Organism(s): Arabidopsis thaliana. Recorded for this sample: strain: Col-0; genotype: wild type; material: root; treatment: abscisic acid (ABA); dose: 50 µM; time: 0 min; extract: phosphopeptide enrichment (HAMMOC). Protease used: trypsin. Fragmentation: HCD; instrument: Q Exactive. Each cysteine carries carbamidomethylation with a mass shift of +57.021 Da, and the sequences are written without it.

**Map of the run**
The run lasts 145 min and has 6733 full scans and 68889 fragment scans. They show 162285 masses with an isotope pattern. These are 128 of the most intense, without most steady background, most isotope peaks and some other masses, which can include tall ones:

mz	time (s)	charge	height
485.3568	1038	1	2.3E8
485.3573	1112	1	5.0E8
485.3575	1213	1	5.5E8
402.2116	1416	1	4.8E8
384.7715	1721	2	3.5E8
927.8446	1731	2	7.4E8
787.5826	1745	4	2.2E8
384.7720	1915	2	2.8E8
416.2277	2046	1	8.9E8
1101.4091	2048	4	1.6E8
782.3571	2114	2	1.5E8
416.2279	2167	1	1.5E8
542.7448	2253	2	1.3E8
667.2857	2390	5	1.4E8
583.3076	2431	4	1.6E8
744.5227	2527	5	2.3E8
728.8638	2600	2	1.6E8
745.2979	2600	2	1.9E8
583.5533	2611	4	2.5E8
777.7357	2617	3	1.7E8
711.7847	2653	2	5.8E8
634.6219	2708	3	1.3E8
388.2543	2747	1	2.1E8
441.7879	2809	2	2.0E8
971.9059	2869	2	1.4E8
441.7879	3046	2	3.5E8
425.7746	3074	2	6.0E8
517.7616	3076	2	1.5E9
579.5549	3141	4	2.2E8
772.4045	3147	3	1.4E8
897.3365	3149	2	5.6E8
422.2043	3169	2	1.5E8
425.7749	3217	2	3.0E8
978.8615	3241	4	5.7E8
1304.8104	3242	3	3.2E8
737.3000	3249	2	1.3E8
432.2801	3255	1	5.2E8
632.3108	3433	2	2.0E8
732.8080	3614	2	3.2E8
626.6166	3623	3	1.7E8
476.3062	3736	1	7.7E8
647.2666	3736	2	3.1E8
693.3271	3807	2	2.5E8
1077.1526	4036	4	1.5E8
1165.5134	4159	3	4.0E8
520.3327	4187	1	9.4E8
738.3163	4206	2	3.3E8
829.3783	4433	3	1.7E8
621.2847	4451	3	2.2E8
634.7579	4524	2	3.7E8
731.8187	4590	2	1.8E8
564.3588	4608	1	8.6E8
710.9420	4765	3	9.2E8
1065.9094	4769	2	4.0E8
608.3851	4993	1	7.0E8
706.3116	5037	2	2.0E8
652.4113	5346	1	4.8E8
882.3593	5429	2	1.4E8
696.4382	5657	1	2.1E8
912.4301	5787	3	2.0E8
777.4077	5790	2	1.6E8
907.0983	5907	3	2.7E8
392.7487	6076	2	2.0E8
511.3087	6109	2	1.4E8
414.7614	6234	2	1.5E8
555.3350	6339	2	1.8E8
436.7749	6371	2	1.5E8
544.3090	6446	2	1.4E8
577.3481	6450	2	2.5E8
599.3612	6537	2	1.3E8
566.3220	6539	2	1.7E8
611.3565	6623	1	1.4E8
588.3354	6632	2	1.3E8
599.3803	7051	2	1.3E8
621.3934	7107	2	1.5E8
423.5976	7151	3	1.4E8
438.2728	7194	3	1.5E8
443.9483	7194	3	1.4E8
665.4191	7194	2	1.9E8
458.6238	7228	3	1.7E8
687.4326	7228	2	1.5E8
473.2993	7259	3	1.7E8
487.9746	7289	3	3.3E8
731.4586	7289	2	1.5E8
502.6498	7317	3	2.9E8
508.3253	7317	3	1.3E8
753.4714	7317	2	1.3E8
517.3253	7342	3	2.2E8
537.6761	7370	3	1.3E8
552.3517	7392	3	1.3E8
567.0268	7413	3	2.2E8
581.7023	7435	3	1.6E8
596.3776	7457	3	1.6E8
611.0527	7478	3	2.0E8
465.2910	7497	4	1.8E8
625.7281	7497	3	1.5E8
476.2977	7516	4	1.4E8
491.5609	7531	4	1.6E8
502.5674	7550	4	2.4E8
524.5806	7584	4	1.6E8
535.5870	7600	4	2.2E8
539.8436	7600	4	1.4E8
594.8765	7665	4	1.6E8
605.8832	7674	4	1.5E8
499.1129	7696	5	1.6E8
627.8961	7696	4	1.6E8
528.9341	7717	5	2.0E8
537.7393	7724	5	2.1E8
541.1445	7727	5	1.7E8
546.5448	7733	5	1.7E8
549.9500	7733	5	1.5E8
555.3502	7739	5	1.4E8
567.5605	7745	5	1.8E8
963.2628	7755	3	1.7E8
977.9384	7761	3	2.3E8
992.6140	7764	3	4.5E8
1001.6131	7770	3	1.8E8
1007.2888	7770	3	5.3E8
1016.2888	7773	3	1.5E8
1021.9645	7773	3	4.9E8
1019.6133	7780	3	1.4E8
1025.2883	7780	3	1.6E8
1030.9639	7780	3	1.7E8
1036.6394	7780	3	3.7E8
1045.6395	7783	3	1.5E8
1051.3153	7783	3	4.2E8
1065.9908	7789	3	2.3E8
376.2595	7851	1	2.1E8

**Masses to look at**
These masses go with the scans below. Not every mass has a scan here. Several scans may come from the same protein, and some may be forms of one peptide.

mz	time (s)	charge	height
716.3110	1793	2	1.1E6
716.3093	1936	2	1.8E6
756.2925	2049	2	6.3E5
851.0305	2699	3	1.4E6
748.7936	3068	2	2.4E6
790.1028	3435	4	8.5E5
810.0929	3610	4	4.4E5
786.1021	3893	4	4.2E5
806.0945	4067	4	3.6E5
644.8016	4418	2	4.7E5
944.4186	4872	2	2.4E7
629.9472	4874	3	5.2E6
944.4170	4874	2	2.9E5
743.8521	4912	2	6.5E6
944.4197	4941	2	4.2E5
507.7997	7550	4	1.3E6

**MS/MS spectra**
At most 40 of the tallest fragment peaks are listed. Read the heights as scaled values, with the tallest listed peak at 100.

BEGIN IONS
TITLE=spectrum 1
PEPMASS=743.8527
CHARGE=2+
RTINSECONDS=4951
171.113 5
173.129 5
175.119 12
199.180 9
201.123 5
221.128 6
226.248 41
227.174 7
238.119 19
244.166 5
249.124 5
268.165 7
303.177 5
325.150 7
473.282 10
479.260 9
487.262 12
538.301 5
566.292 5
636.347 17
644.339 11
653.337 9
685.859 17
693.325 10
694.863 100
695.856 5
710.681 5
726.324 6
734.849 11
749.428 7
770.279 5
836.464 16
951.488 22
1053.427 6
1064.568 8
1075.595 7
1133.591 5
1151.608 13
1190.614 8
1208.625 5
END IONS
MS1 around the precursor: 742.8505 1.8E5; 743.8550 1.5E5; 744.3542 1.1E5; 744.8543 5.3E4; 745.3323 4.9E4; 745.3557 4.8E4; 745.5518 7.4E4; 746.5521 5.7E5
Peak annotations: y1 +R = 175.119; y2 +Q = 303.177; y4 +GL = 473.282; y5 +Y = 636.347; y6 +L = 749.428; y7 +S = 836.464; y8 +D = 951.488; y9 +I = 1064.568; y10 +S = 1151.608; y11 +G = 1208.625; y12^2 +P = 653.337; y10-18 = 1133.591; y11-18 = 1190.614; y12-18^2 = 644.339; b3-98 = 238.119; b4-98 = 325.150; b10-18 = 1053.427; precursor-98^2 = 694.863; precursor-18^2 = 734.849; int GL = 171.113; int SI-28 = 173.129; int SI = 201.123
Match: T(+79.97)PGSIDSLYGLQR (good, 90%); TPGS(+79.97)IDSLYGLQR (speculative, 10%)
Source protein: Ethylene-insensitive protein 2 (EIN2, Q9S814)

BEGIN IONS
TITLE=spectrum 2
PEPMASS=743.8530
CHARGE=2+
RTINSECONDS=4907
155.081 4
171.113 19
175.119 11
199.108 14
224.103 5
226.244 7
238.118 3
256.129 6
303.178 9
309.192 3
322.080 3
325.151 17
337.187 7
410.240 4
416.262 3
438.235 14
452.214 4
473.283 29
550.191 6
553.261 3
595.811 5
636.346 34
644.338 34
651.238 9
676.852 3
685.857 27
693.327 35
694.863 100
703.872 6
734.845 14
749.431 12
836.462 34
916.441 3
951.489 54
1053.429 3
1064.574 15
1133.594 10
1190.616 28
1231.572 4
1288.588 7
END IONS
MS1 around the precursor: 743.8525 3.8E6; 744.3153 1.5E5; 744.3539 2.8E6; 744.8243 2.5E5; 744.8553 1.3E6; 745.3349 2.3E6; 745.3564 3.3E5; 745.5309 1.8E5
The same precursor as scan 1. A modification may sit on another residue here, which would move the fragments between the two sites. The peaks in common include scan 1's y1, y2, y4, y5, y6, y7, y8 and y9.
Peak annotations: y1 +R = 175.119; y2 +Q = 303.178; y3 +L = 416.262; y4 +G = 473.283; y5 +Y = 636.346; y6 +L = 749.431; y7 +S = 836.462; y8 +D = 951.489; y9 +I = 1064.574; y10 +S(+79.97) = 1231.572; y11 +G = 1288.588; y12^2 +P = 693.327; b2 +TP = 199.108; b3 +G = 256.129; b6 +S(+79.97)ID = 651.238; y10-98 = 1133.594; y11-98 = 1190.616; y11-98^2 = 595.811; y12-98^2 = 644.338; b3-18 = 238.118; b4-98 = 325.151; b5-98 = 438.235; b6-98 = 553.261; b9-98 = 916.441; b10-18 = 1053.429; a2 = 171.113; precursor-98^2 = 694.863; precursor-18^2 = 734.845; int PG = 155.081; int PGS(+79.97) = 322.080; int PGS(+79.97)ID = 550.191
Match: TPGS(+79.97)IDSLYGLQR (firm, 99%)
Source protein: Ethylene-insensitive protein 2 (EIN2, Q9S814)

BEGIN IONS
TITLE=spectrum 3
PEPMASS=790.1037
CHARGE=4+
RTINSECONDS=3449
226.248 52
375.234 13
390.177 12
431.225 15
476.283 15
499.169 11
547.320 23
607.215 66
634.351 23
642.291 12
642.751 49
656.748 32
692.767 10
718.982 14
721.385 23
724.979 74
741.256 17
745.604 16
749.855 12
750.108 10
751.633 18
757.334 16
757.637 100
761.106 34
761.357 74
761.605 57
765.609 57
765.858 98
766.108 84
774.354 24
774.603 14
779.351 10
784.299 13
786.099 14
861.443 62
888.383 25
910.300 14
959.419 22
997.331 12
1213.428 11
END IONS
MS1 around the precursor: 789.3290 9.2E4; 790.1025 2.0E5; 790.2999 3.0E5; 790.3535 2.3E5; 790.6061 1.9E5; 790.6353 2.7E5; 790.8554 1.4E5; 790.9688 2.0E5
Peak annotations: y5 = 642.291; y6 +H = 779.351; y6^2 = 390.177; precursor-98^4 = 765.609; precursor-98^4 13C = 765.858; precursor-98^4 13C2 = 766.108
Match: YS(+79.97)SLRAPSSSEGWEHQQPATVHGYQM(+15.99)K (speculative, 15%); YSS(+79.97)LRAPSSSEGWEHQQPATVHGYQM(+15.99)K (speculative, 10%); YSSLRAPSS(+79.97)SEGWEHQQPATVHGYQM(+15.99)K (speculative, 10%); YSSLRAPS(+79.97)SSEGWEHQQPATVHGYQM(+15.99)K (speculative, 10%)
Source protein: Ethylene-insensitive protein 2 (EIN2, Q9S814), if the peptide is right

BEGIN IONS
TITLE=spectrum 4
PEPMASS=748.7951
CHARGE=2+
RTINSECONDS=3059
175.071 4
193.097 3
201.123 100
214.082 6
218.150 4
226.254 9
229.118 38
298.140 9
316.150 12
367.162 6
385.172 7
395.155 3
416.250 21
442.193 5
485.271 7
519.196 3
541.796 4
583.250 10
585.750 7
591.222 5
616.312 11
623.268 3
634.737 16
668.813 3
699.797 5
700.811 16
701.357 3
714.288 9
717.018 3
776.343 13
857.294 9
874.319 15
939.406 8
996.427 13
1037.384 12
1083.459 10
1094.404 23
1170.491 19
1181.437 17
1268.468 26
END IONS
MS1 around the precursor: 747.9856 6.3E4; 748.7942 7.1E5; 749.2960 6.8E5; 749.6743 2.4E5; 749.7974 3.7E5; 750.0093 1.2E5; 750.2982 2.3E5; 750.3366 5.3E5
Peak annotations: y2 +AK = 218.150; y4 +PT = 416.250; y5 +S(+79.97) = 583.250; y6 +M = 714.288; y7 +C = 874.319; y8 +Y = 1037.384; y8^2 = 519.196; y9 +G = 1094.404; y10 +S = 1181.437; y10^2 = 591.222; y11 +S = 1268.468; y11^2 = 634.737; b2 +DI = 229.118; b3 +S = 316.150; b6 +SGY = 623.268; y5-98 = 485.271; y6-98 = 616.312; y7-98 = 776.343; y7-17 = 857.294; y8-98 = 939.406; y9-98 = 996.427; y10-98 = 1083.459; y11-98 = 1170.491; y11-98^2 = 585.750; b3-18 = 298.140; b4-18 = 385.172; b5-18 = 442.193; a2 = 201.123; int SS = 175.071; int SSGY = 395.155
Match: DISSGYCMS(+79.97)PTAK (firm, 99%)
Source protein: Ethylene-insensitive protein 2 (EIN2, Q9S814)

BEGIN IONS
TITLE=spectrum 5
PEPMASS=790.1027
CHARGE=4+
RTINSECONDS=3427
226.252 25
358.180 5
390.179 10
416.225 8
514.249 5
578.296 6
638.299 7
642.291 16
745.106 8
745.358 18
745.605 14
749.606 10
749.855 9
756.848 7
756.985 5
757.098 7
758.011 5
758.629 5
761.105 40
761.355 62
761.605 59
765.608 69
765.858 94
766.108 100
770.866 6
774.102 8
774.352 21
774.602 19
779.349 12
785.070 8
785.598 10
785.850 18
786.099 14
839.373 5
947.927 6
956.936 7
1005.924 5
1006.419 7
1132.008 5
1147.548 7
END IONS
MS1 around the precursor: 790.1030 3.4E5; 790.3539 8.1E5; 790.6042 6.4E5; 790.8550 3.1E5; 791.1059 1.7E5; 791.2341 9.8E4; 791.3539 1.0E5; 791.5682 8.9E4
Peak annotations: y5 = 642.291; y6 +H = 779.349; y6^2 = 390.179; y10 = 1147.548; y11^2 +Q = 638.299; y13^2 +HQ = 770.866; y13^3 = 514.249; y16^2 +GWE = 956.936; b17^2 = 1005.924; b22^3 = 839.373; y5-64 = 578.296; y6-64^2 = 358.180; y16-18^2 = 947.927; precursor-98^4 = 765.608; precursor-64^4 = 774.102; precursor-18^4 = 785.598; precursor-17^4 = 785.850; precursor-98^4 13C = 765.858; precursor-98^4 13C2 = 766.108; precursor-64^4 13C = 774.352; precursor-64^4 13C2 = 774.602; precursor-17^4 13C = 786.099; b17^2 13C = 1006.419
Match: YS(+79.97)SLRAPSSSEGWEHQQPATVHGYQM(+15.99)K (speculative, 15%); YSS(+79.97)LRAPSSSEGWEHQQPATVHGYQM(+15.99)K (speculative, 10%); YSSLRAPS(+79.97)SSEGWEHQQPATVHGYQM(+15.99)K (speculative, 10%); YSSLRAPSS(+79.97)SEGWEHQQPATVHGYQM(+15.99)K (speculative, 10%)
Source protein: Ethylene-insensitive protein 2 (EIN2, Q9S814), if the peptide is right

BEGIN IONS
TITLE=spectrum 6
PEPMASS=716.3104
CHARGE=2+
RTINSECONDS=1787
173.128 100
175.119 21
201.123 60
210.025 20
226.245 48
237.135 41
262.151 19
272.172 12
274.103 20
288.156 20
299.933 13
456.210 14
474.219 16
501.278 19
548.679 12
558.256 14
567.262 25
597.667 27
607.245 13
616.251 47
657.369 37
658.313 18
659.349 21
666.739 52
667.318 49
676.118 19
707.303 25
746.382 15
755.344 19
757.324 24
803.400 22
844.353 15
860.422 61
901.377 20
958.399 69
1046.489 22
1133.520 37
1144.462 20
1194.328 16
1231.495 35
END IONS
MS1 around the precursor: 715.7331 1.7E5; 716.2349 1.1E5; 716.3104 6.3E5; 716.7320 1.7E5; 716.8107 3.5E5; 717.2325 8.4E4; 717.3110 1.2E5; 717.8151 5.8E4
Peak annotations: y1 +R = 175.119; y2 +S = 262.151; y7 = 757.324; y8 +S = 844.353; y9 +G = 901.377; y10 +G = 958.399; y12 +GE = 1144.462; y13 +S = 1231.495; y13^2 = 616.251; b2 +SL = 201.123; b3 +S = 288.156; b5 +GE = 474.219; y5-98 = 501.278; y7-98 = 659.349; y8-98 = 746.382; y9-98 = 803.400; y10-98 = 860.422; y12-98 = 1046.489; y13-98 = 1133.520; y13-98^2 = 567.262; y13-18^2 = 607.245; b5-18 = 456.210; a2 = 173.128; precursor-98^2 = 667.318; precursor-18^2 = 707.303; int SGE = 274.103
Match: SLSGEGGSGTGS(+79.97)LSR (good, 85%); SLSGEGGSGTGSLS(+79.97)R (speculative, 10%)
Source protein: Ethylene-insensitive protein 2 (EIN2, Q9S814)

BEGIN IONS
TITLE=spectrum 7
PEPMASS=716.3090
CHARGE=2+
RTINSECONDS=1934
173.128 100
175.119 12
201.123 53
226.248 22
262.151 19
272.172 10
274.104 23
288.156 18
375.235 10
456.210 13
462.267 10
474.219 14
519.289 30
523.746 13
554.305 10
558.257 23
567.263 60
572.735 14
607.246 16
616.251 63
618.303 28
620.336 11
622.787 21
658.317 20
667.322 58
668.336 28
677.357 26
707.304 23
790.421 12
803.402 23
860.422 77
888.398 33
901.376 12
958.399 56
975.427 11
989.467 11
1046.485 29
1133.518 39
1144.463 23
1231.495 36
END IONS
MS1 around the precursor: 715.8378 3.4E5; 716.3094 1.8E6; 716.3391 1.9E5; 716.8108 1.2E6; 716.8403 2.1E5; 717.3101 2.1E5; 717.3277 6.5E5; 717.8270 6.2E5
The same precursor as scan 6, but 2 min later. A modification may sit on another residue here, which would move the fragments between the two sites. The peaks in common include that scan's b5, y1, y2, y9, y10, y12, y13 and y13^2.
Peak annotations: y1 +R = 175.119; y2 +S = 262.151; y3 +L = 375.235; y4 +S = 462.267; y5 +G = 519.289; y6 +T = 620.336; y7 +G = 677.357; y9 +GS(+79.97) = 901.376; y10 +G = 958.399; y12 +GE = 1144.463; y12^2 = 572.735; y13 +S = 1231.495; y13^2 = 616.251; b2 +SL = 201.123; b3 +S = 288.156; b5 +GE = 474.219; y9-98 = 803.402; y10-98 = 860.422; y11-98 = 989.467; y12-98 = 1046.485; y12-98^2 = 523.746; y13-98 = 1133.518; y13-98^2 = 567.263; y13-18^2 = 607.246; b5-18 = 456.210; a2 = 173.128; precursor-98^2 = 667.322; precursor-18^2 = 707.304; int SGE = 274.104
Match: SLSGEGGS(+79.97)GTGSLSR (firm, 99%)
Source protein: Ethylene-insensitive protein 2 (EIN2, Q9S814)

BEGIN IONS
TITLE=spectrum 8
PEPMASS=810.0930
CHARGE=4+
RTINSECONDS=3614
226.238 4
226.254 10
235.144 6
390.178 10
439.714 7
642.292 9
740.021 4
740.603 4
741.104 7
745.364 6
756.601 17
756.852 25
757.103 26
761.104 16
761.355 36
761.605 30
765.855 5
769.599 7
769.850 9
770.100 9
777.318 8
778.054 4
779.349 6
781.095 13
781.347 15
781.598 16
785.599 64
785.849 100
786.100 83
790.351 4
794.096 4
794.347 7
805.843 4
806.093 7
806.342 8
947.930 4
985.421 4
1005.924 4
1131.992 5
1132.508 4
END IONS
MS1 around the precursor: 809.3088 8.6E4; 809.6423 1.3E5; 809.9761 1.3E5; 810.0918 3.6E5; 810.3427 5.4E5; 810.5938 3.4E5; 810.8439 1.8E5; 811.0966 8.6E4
Peak annotations: y5 = 642.292; y6 +H = 779.349; y6^2 = 390.178; y7^2 +V = 439.714; b17^2 = 1005.924; y16-98^2 = 947.930; precursor-98^4 = 785.599; precursor-64^4 = 794.096; precursor-17^4 = 805.843; precursor-98^4 13C = 785.849; precursor-98^4 13C2 = 786.100; precursor-64^4 13C = 794.347; precursor-17^4 13C = 806.093; precursor-17^4 13C2 = 806.342
Match: YS(+79.97)SLRAPSSSEGWEHQQPAT(+79.97)VHGYQM(+15.99)K (speculative, 15%); YSS(+79.97)LRAPSSSEGWEHQQPAT(+79.97)VHGYQM(+15.99)K (speculative, 10%); YSSLRAPS(+79.97)SSEGWEHQQPAT(+79.97)VHGYQM(+15.99)K (speculative, 10%); YSSLRAPSS(+79.97)SEGWEHQQPAT(+79.97)VHGYQM(+15.99)K (speculative, 10%)
Source protein: Ethylene-insensitive protein 2 (EIN2, Q9S814), if the peptide is right

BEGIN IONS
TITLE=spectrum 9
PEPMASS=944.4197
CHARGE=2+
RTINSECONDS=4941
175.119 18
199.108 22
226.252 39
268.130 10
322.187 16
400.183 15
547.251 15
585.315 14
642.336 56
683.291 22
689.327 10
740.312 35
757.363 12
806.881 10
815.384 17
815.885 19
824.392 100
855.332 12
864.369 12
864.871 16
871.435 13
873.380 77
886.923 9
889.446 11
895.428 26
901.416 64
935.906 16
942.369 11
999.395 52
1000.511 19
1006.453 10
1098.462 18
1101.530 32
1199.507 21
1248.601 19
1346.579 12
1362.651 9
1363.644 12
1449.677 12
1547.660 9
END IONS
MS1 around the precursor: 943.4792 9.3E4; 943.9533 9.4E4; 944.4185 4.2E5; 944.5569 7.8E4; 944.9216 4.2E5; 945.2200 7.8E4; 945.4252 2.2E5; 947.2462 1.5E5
Peak annotations: y1 +R = 175.119; y2 +F = 322.187; y5 +PPS(+79.97) = 683.291; y6 +G = 740.312; y7 +D = 855.332; y8 +S = 942.369; y9 +G = 999.395; y10 +V = 1098.462; y11 +T = 1199.507; y12 +F = 1346.579; y14 +SN = 1547.660; y16^2 +PT = 873.380; b7 = 689.327; b9 +TV = 889.446; y5-98 = 585.315; y6-98 = 642.336; y7-98 = 757.363; y9-98 = 901.416; y11-98 = 1101.530; y12-98 = 1248.601; y13-98 = 1362.651; y14-98 = 1449.677; y16-98^2 = 824.392; y16-18^2 = 864.369; y16-17^2 = 864.871; b9-18 = 871.435; precursor-98^2 = 895.428; precursor-17^2 = 935.906; int PT = 199.108; int PTSN = 400.183; int PTSNF = 547.251; y13-98 13C = 1363.644
Match: AAPTSNFTVGSDGPPS(+79.97)FR (firm, 99%)
Source protein: Ethylene-insensitive protein 2 (EIN2, Q9S814)

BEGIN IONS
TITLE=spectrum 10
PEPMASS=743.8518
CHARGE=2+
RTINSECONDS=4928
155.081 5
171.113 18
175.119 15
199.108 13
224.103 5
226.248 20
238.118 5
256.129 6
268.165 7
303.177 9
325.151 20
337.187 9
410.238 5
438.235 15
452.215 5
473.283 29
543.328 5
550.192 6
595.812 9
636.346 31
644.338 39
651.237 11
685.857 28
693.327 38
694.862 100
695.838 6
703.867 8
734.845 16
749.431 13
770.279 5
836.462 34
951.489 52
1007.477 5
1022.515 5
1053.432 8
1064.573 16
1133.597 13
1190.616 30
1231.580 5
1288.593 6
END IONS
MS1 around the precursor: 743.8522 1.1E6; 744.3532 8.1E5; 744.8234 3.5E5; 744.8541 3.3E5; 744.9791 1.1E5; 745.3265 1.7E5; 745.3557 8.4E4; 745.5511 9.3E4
Same precursor as scan 1 and at about the same time. A modification may sit on another residue here, which would move the fragments between the two sites. Recurring here: that scan's y1, y2, y4, y5, y6, y7, y8 and y9.
Peak annotations: y1 +R = 175.119; y2 +Q = 303.177; y4 +GL = 473.283; y5 +Y = 636.346; y6 +L = 749.431; y7 +S = 836.462; y8 +D = 951.489; y9 +I = 1064.573; y10 +S(+79.97) = 1231.580; y11 +G = 1288.593; y12^2 +P = 693.327; b2 +TP = 199.108; b3 +G = 256.129; b6 +S(+79.97)ID = 651.237; y10-98 = 1133.597; y11-98 = 1190.616; y11-98^2 = 595.812; y12-98^2 = 644.338; b3-18 = 238.118; b4-98 = 325.151; b5-98 = 438.235; b10-18 = 1053.432; a2 = 171.113; precursor-98^2 = 694.862; precursor-18^2 = 734.845; int PG = 155.081; int PGS(+79.97)ID = 550.192
Match: TPGS(+79.97)IDSLYGLQR (firm, 99%)
Source protein: Ethylene-insensitive protein 2 (EIN2, Q9S814)

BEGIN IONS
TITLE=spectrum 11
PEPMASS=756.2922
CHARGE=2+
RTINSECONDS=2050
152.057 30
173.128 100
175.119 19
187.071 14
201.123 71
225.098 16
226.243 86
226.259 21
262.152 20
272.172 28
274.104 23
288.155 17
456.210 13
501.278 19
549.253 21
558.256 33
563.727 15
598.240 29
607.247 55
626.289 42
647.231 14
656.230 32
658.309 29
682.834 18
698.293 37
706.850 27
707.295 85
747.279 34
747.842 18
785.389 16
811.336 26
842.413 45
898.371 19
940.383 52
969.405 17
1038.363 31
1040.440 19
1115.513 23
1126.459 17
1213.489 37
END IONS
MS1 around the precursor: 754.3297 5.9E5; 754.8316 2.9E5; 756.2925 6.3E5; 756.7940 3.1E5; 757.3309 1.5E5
Relative to scan 6, the neutral mass is about 79.96 Da heavier. Shared peaks include scan 6's b2, b3, y1 and y2. Moved by the same mass, divided by the ion's charge: scan 6's y10 to 1038.363, y13^2 to 656.230.
Peak annotations: y1 +R = 175.119; y2 +S = 262.152; y10 = 1038.363; y13^2 +SGE = 656.230; b2 +SL = 201.123; b3 +S = 288.155; y5-98 = 501.278; y10-98 = 940.383; y12-98 = 1126.459; y12-98^2 = 563.727; y13-98 = 1213.489; y13-98^2 = 607.247; y13-18^2 = 647.231; b5-18 = 456.210; a2 = 173.128; precursor-18^2 = 747.279; int GE = 187.071; int SGE = 274.104
Match: SLSGEGGS(+79.97)GTGS(+79.97)LSR (fair, 65%); SLSGEGGS(+79.97)GTGSLS(+79.97)R (speculative, 10%); SLSGEGGSGT(+79.97)GS(+79.97)LSR (speculative, 5%)
Source protein: Ethylene-insensitive protein 2 (EIN2, Q9S814)

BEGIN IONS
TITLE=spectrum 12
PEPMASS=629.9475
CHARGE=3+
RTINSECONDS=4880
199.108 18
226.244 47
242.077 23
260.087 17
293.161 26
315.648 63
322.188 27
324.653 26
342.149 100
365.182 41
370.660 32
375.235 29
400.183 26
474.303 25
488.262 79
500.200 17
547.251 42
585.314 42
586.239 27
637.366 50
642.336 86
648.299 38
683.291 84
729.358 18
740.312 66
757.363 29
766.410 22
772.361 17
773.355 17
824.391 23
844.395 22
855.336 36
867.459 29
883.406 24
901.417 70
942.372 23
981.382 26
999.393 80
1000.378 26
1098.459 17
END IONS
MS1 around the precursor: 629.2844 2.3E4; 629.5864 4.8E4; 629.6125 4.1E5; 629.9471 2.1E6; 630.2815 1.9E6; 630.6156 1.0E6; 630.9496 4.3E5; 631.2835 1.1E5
Same neutral mass as scan 9, in a different charge state. Shared peaks include scan 9's y2, y5, y6, y7, y8, y9 and y10.
Peak annotations: y2 +FR = 322.188; y4 +PS(+79.97) = 586.239; y5 +P = 683.291; y5^2 = 342.149; y6 +G = 740.312; y6^2 = 370.660; y7 +D = 855.336; y8 +S = 942.372; y9 +G = 999.393; y9^2 = 500.200; y10 +V = 1098.459; y4-98 = 488.262; y5-98 = 585.314; y5-98^2 = 293.161; y6-98 = 642.336; y7-98 = 757.363; y8-98 = 844.395; y9-98 = 901.417; y9-18 = 981.382; y16-98^2 = 824.391; b8-18 = 772.361; int PT = 199.108; int GSD-18 = 242.077; int GSD = 260.087; int PTSN = 400.183; int PTSNF = 547.251; int PTSNFT = 648.299
Match: AAPTSNFTVGSDGPPS(+79.97)FR (firm, 99%)
Source protein: Ethylene-insensitive protein 2 (EIN2, Q9S814)

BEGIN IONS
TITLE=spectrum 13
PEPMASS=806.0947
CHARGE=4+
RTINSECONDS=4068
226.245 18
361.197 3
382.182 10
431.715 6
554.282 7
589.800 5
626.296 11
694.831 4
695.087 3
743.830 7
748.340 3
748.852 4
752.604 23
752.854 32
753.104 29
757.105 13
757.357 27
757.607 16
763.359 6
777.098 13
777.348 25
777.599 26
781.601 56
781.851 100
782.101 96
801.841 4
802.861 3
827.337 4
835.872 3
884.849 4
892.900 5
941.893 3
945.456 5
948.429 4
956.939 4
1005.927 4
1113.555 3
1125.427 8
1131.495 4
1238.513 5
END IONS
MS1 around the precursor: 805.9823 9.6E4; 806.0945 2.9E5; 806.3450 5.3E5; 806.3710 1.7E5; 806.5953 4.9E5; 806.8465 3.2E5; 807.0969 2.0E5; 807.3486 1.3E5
Peak annotations: y5 = 626.296; y6 +H = 763.359; y6^2 = 382.182; y7^2 +V = 431.715; y13^2 = 802.861; b16^2 = 941.893; b17^2 +Q = 1005.927; y8-98 = 945.456; y10-98 = 1113.555; b16-98^2 = 892.900; b17-98^2 = 956.939; b20-98^2 = 1131.495; precursor-98^4 = 781.601; precursor-17^4 = 801.841; precursor-98^4 13C = 781.851; precursor-98^4 13C2 = 782.101
Match: YS(+79.97)SLRAPSSSEGWEHQQPAT(+79.97)VHGYQMK (speculative, 30%); YSS(+79.97)LRAPSSSEGWEHQQPAT(+79.97)VHGYQMK (speculative, 20%); YSSLRAPS(+79.97)SSEGWEHQQPAT(+79.97)VHGYQMK (speculative, 15%); YSSLRAPSS(+79.97)SEGWEHQQPAT(+79.97)VHGYQMK (speculative, 15%)
Source protein: Ethylene-insensitive protein 2 (EIN2, Q9S814), if the peptide is right

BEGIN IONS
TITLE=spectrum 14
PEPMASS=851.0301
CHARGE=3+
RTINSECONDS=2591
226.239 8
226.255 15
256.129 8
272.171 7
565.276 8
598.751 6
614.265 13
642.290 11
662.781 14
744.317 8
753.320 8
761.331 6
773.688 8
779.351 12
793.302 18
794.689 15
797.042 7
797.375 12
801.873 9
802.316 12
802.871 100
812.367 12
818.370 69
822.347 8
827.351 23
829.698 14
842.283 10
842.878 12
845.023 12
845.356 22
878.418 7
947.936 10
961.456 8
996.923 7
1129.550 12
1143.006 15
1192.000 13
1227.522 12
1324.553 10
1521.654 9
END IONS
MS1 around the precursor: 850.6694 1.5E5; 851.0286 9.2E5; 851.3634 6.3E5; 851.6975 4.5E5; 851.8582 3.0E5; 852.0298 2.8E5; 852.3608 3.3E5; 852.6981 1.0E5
Peak annotations: y5 = 642.290; y6 +H = 779.351; y7 +V = 878.418; y10 +PAT(+79.97) = 1227.522; y10^2 = 614.265; y16^2 = 996.923; y20^2 = 1192.000; y21^3 +P = 827.351; b3 +APS = 256.129; b11^2 = 598.751; b12 +Q = 1324.553; b12^2 = 662.781; y8-98 = 961.456; y10-98 = 1129.550; y10-98^2 = 565.276; y16-98^2 = 947.936; y20-98^2 = 1143.006; precursor-98^3 = 818.370; precursor-64^3 = 829.698; precursor-18^3 = 845.023; precursor-17^3 = 845.356
Match: APSSSEGWEHQQPAT(+79.97)VHGYQM(+15.99)K (good, 90%)
Source protein: Ethylene-insensitive protein 2 (EIN2, Q9S814)

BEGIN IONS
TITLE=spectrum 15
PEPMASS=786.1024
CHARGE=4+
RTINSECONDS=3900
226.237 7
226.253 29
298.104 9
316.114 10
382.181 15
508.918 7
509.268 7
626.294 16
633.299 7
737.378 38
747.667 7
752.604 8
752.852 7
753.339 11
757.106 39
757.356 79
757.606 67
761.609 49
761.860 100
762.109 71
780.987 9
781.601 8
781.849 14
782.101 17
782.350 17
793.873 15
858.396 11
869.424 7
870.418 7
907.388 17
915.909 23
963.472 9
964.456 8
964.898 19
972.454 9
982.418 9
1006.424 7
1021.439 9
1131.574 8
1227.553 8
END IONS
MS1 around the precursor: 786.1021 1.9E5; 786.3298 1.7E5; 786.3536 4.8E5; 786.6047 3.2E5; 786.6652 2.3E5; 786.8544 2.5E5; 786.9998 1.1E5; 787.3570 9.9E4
Peak annotations: y5 = 626.294; y6^2 +H = 382.181; y8 +TV = 963.472; y10 +PA = 1131.574; y13^3 +HQQ = 508.918; precursor-98^4 = 761.609; precursor-18^4 = 781.601; precursor-17^4 = 781.849; precursor-98^4 13C = 761.860; precursor-98^4 13C2 = 762.109; precursor-17^4 13C = 782.101; precursor-17^4 13C2 = 782.350
Match: YS(+79.97)SLRAPSSSEGWEHQQPATVHGYQMK (speculative, 15%); YSS(+79.97)LRAPSSSEGWEHQQPATVHGYQMK (speculative, 10%); YSSLRAPS(+79.97)SSEGWEHQQPATVHGYQMK (speculative, 10%); YSSLRAPSS(+79.97)SEGWEHQQPATVHGYQMK (speculative, 10%)
Source protein: Ethylene-insensitive protein 2 (EIN2, Q9S814), if the peptide is right

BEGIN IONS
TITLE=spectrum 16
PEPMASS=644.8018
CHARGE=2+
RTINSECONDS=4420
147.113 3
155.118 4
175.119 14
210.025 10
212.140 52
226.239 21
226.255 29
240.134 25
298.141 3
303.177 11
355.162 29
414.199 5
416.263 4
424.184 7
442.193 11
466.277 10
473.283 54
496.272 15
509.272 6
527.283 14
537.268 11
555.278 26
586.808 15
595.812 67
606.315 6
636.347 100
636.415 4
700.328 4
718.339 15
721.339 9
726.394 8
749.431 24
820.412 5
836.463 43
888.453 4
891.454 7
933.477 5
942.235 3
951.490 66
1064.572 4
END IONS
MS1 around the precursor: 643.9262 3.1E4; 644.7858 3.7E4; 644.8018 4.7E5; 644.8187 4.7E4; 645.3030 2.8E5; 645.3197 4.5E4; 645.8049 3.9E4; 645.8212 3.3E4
Compared with scan 10, the neutral mass is about 198.10 Da lighter. The peaks in common include that scan's y1, y2, y4, y5, y6, y7, y8 and y9.
Peak annotations: y1 +R = 175.119; y2 +Q = 303.177; y3 +L = 416.263; y4 +G = 473.283; y5 +Y = 636.347; y6 +L = 749.431; y7 +S = 836.463; y8 +D = 951.490; y9 +I = 1064.572; y8-18 = 933.477; b3-98 = 240.134; b4-98 = 355.162; b5-98 = 442.193; b6-98 = 555.278; b7-98 = 718.339; b9-98 = 888.453; precursor-98^2 = 595.812
Match: GS(+79.97)IDSLYGLQR (firm, 99%)
Source protein: Ethylene-insensitive protein 2 (EIN2, Q9S814)

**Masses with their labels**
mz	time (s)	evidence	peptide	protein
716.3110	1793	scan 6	SLSGEGGSGTGS(+79.97)LSR (site uncertain)	EIN2
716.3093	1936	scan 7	SLSGEGGS(+79.97)GTGSLSR	EIN2
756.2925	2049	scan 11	SLSGEGGS(+79.97)GTGS(+79.97)LSR (site uncertain)	EIN2
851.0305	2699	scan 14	APSSSEGWEHQQPAT(+79.97)VHGYQM(+15.99)K	EIN2
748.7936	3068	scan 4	DISSGYCMS(+79.97)PTAK	EIN2
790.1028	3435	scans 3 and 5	YS(+79.97)SLRAPSSSEGWEHQQPATVHGYQM(+15.99)K (only a guess)	EIN2, if the peptide is right
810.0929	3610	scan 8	YS(+79.97)SLRAPSSSEGWEHQQPAT(+79.97)VHGYQM(+15.99)K (only a guess)	EIN2, if the peptide is right
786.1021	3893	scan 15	YS(+79.97)SLRAPSSSEGWEHQQPATVHGYQMK (only a guess)	EIN2, if the peptide is right
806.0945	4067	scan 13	YS(+79.97)SLRAPSSSEGWEHQQPAT(+79.97)VHGYQMK (only a guess)	EIN2, if the peptide is right
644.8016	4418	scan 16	GS(+79.97)IDSLYGLQR	EIN2
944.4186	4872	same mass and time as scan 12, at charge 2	AAPTSNFTVGSDGPPS(+79.97)FR	EIN2
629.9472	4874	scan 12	AAPTSNFTVGSDGPPS(+79.97)FR	EIN2
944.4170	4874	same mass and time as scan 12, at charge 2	AAPTSNFTVGSDGPPS(+79.97)FR	EIN2
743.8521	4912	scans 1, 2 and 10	TPGS(+79.97)IDSLYGLQR	EIN2
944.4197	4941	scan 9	AAPTSNFTVGSDGPPS(+79.97)FR	EIN2
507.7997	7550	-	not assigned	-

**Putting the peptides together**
- Scans 1, 2, 4, 6, 7, 9, 10, 11, 12, 14 and 16: 6 peptides of Ethylene-insensitive protein 2 (EIN2, Q9S814). These scans cover residues 630-662, 723-735, 754-766 and 805-826 of its 1294 residues. Scans 3, 5, 8, 13 and 15 may belong here too.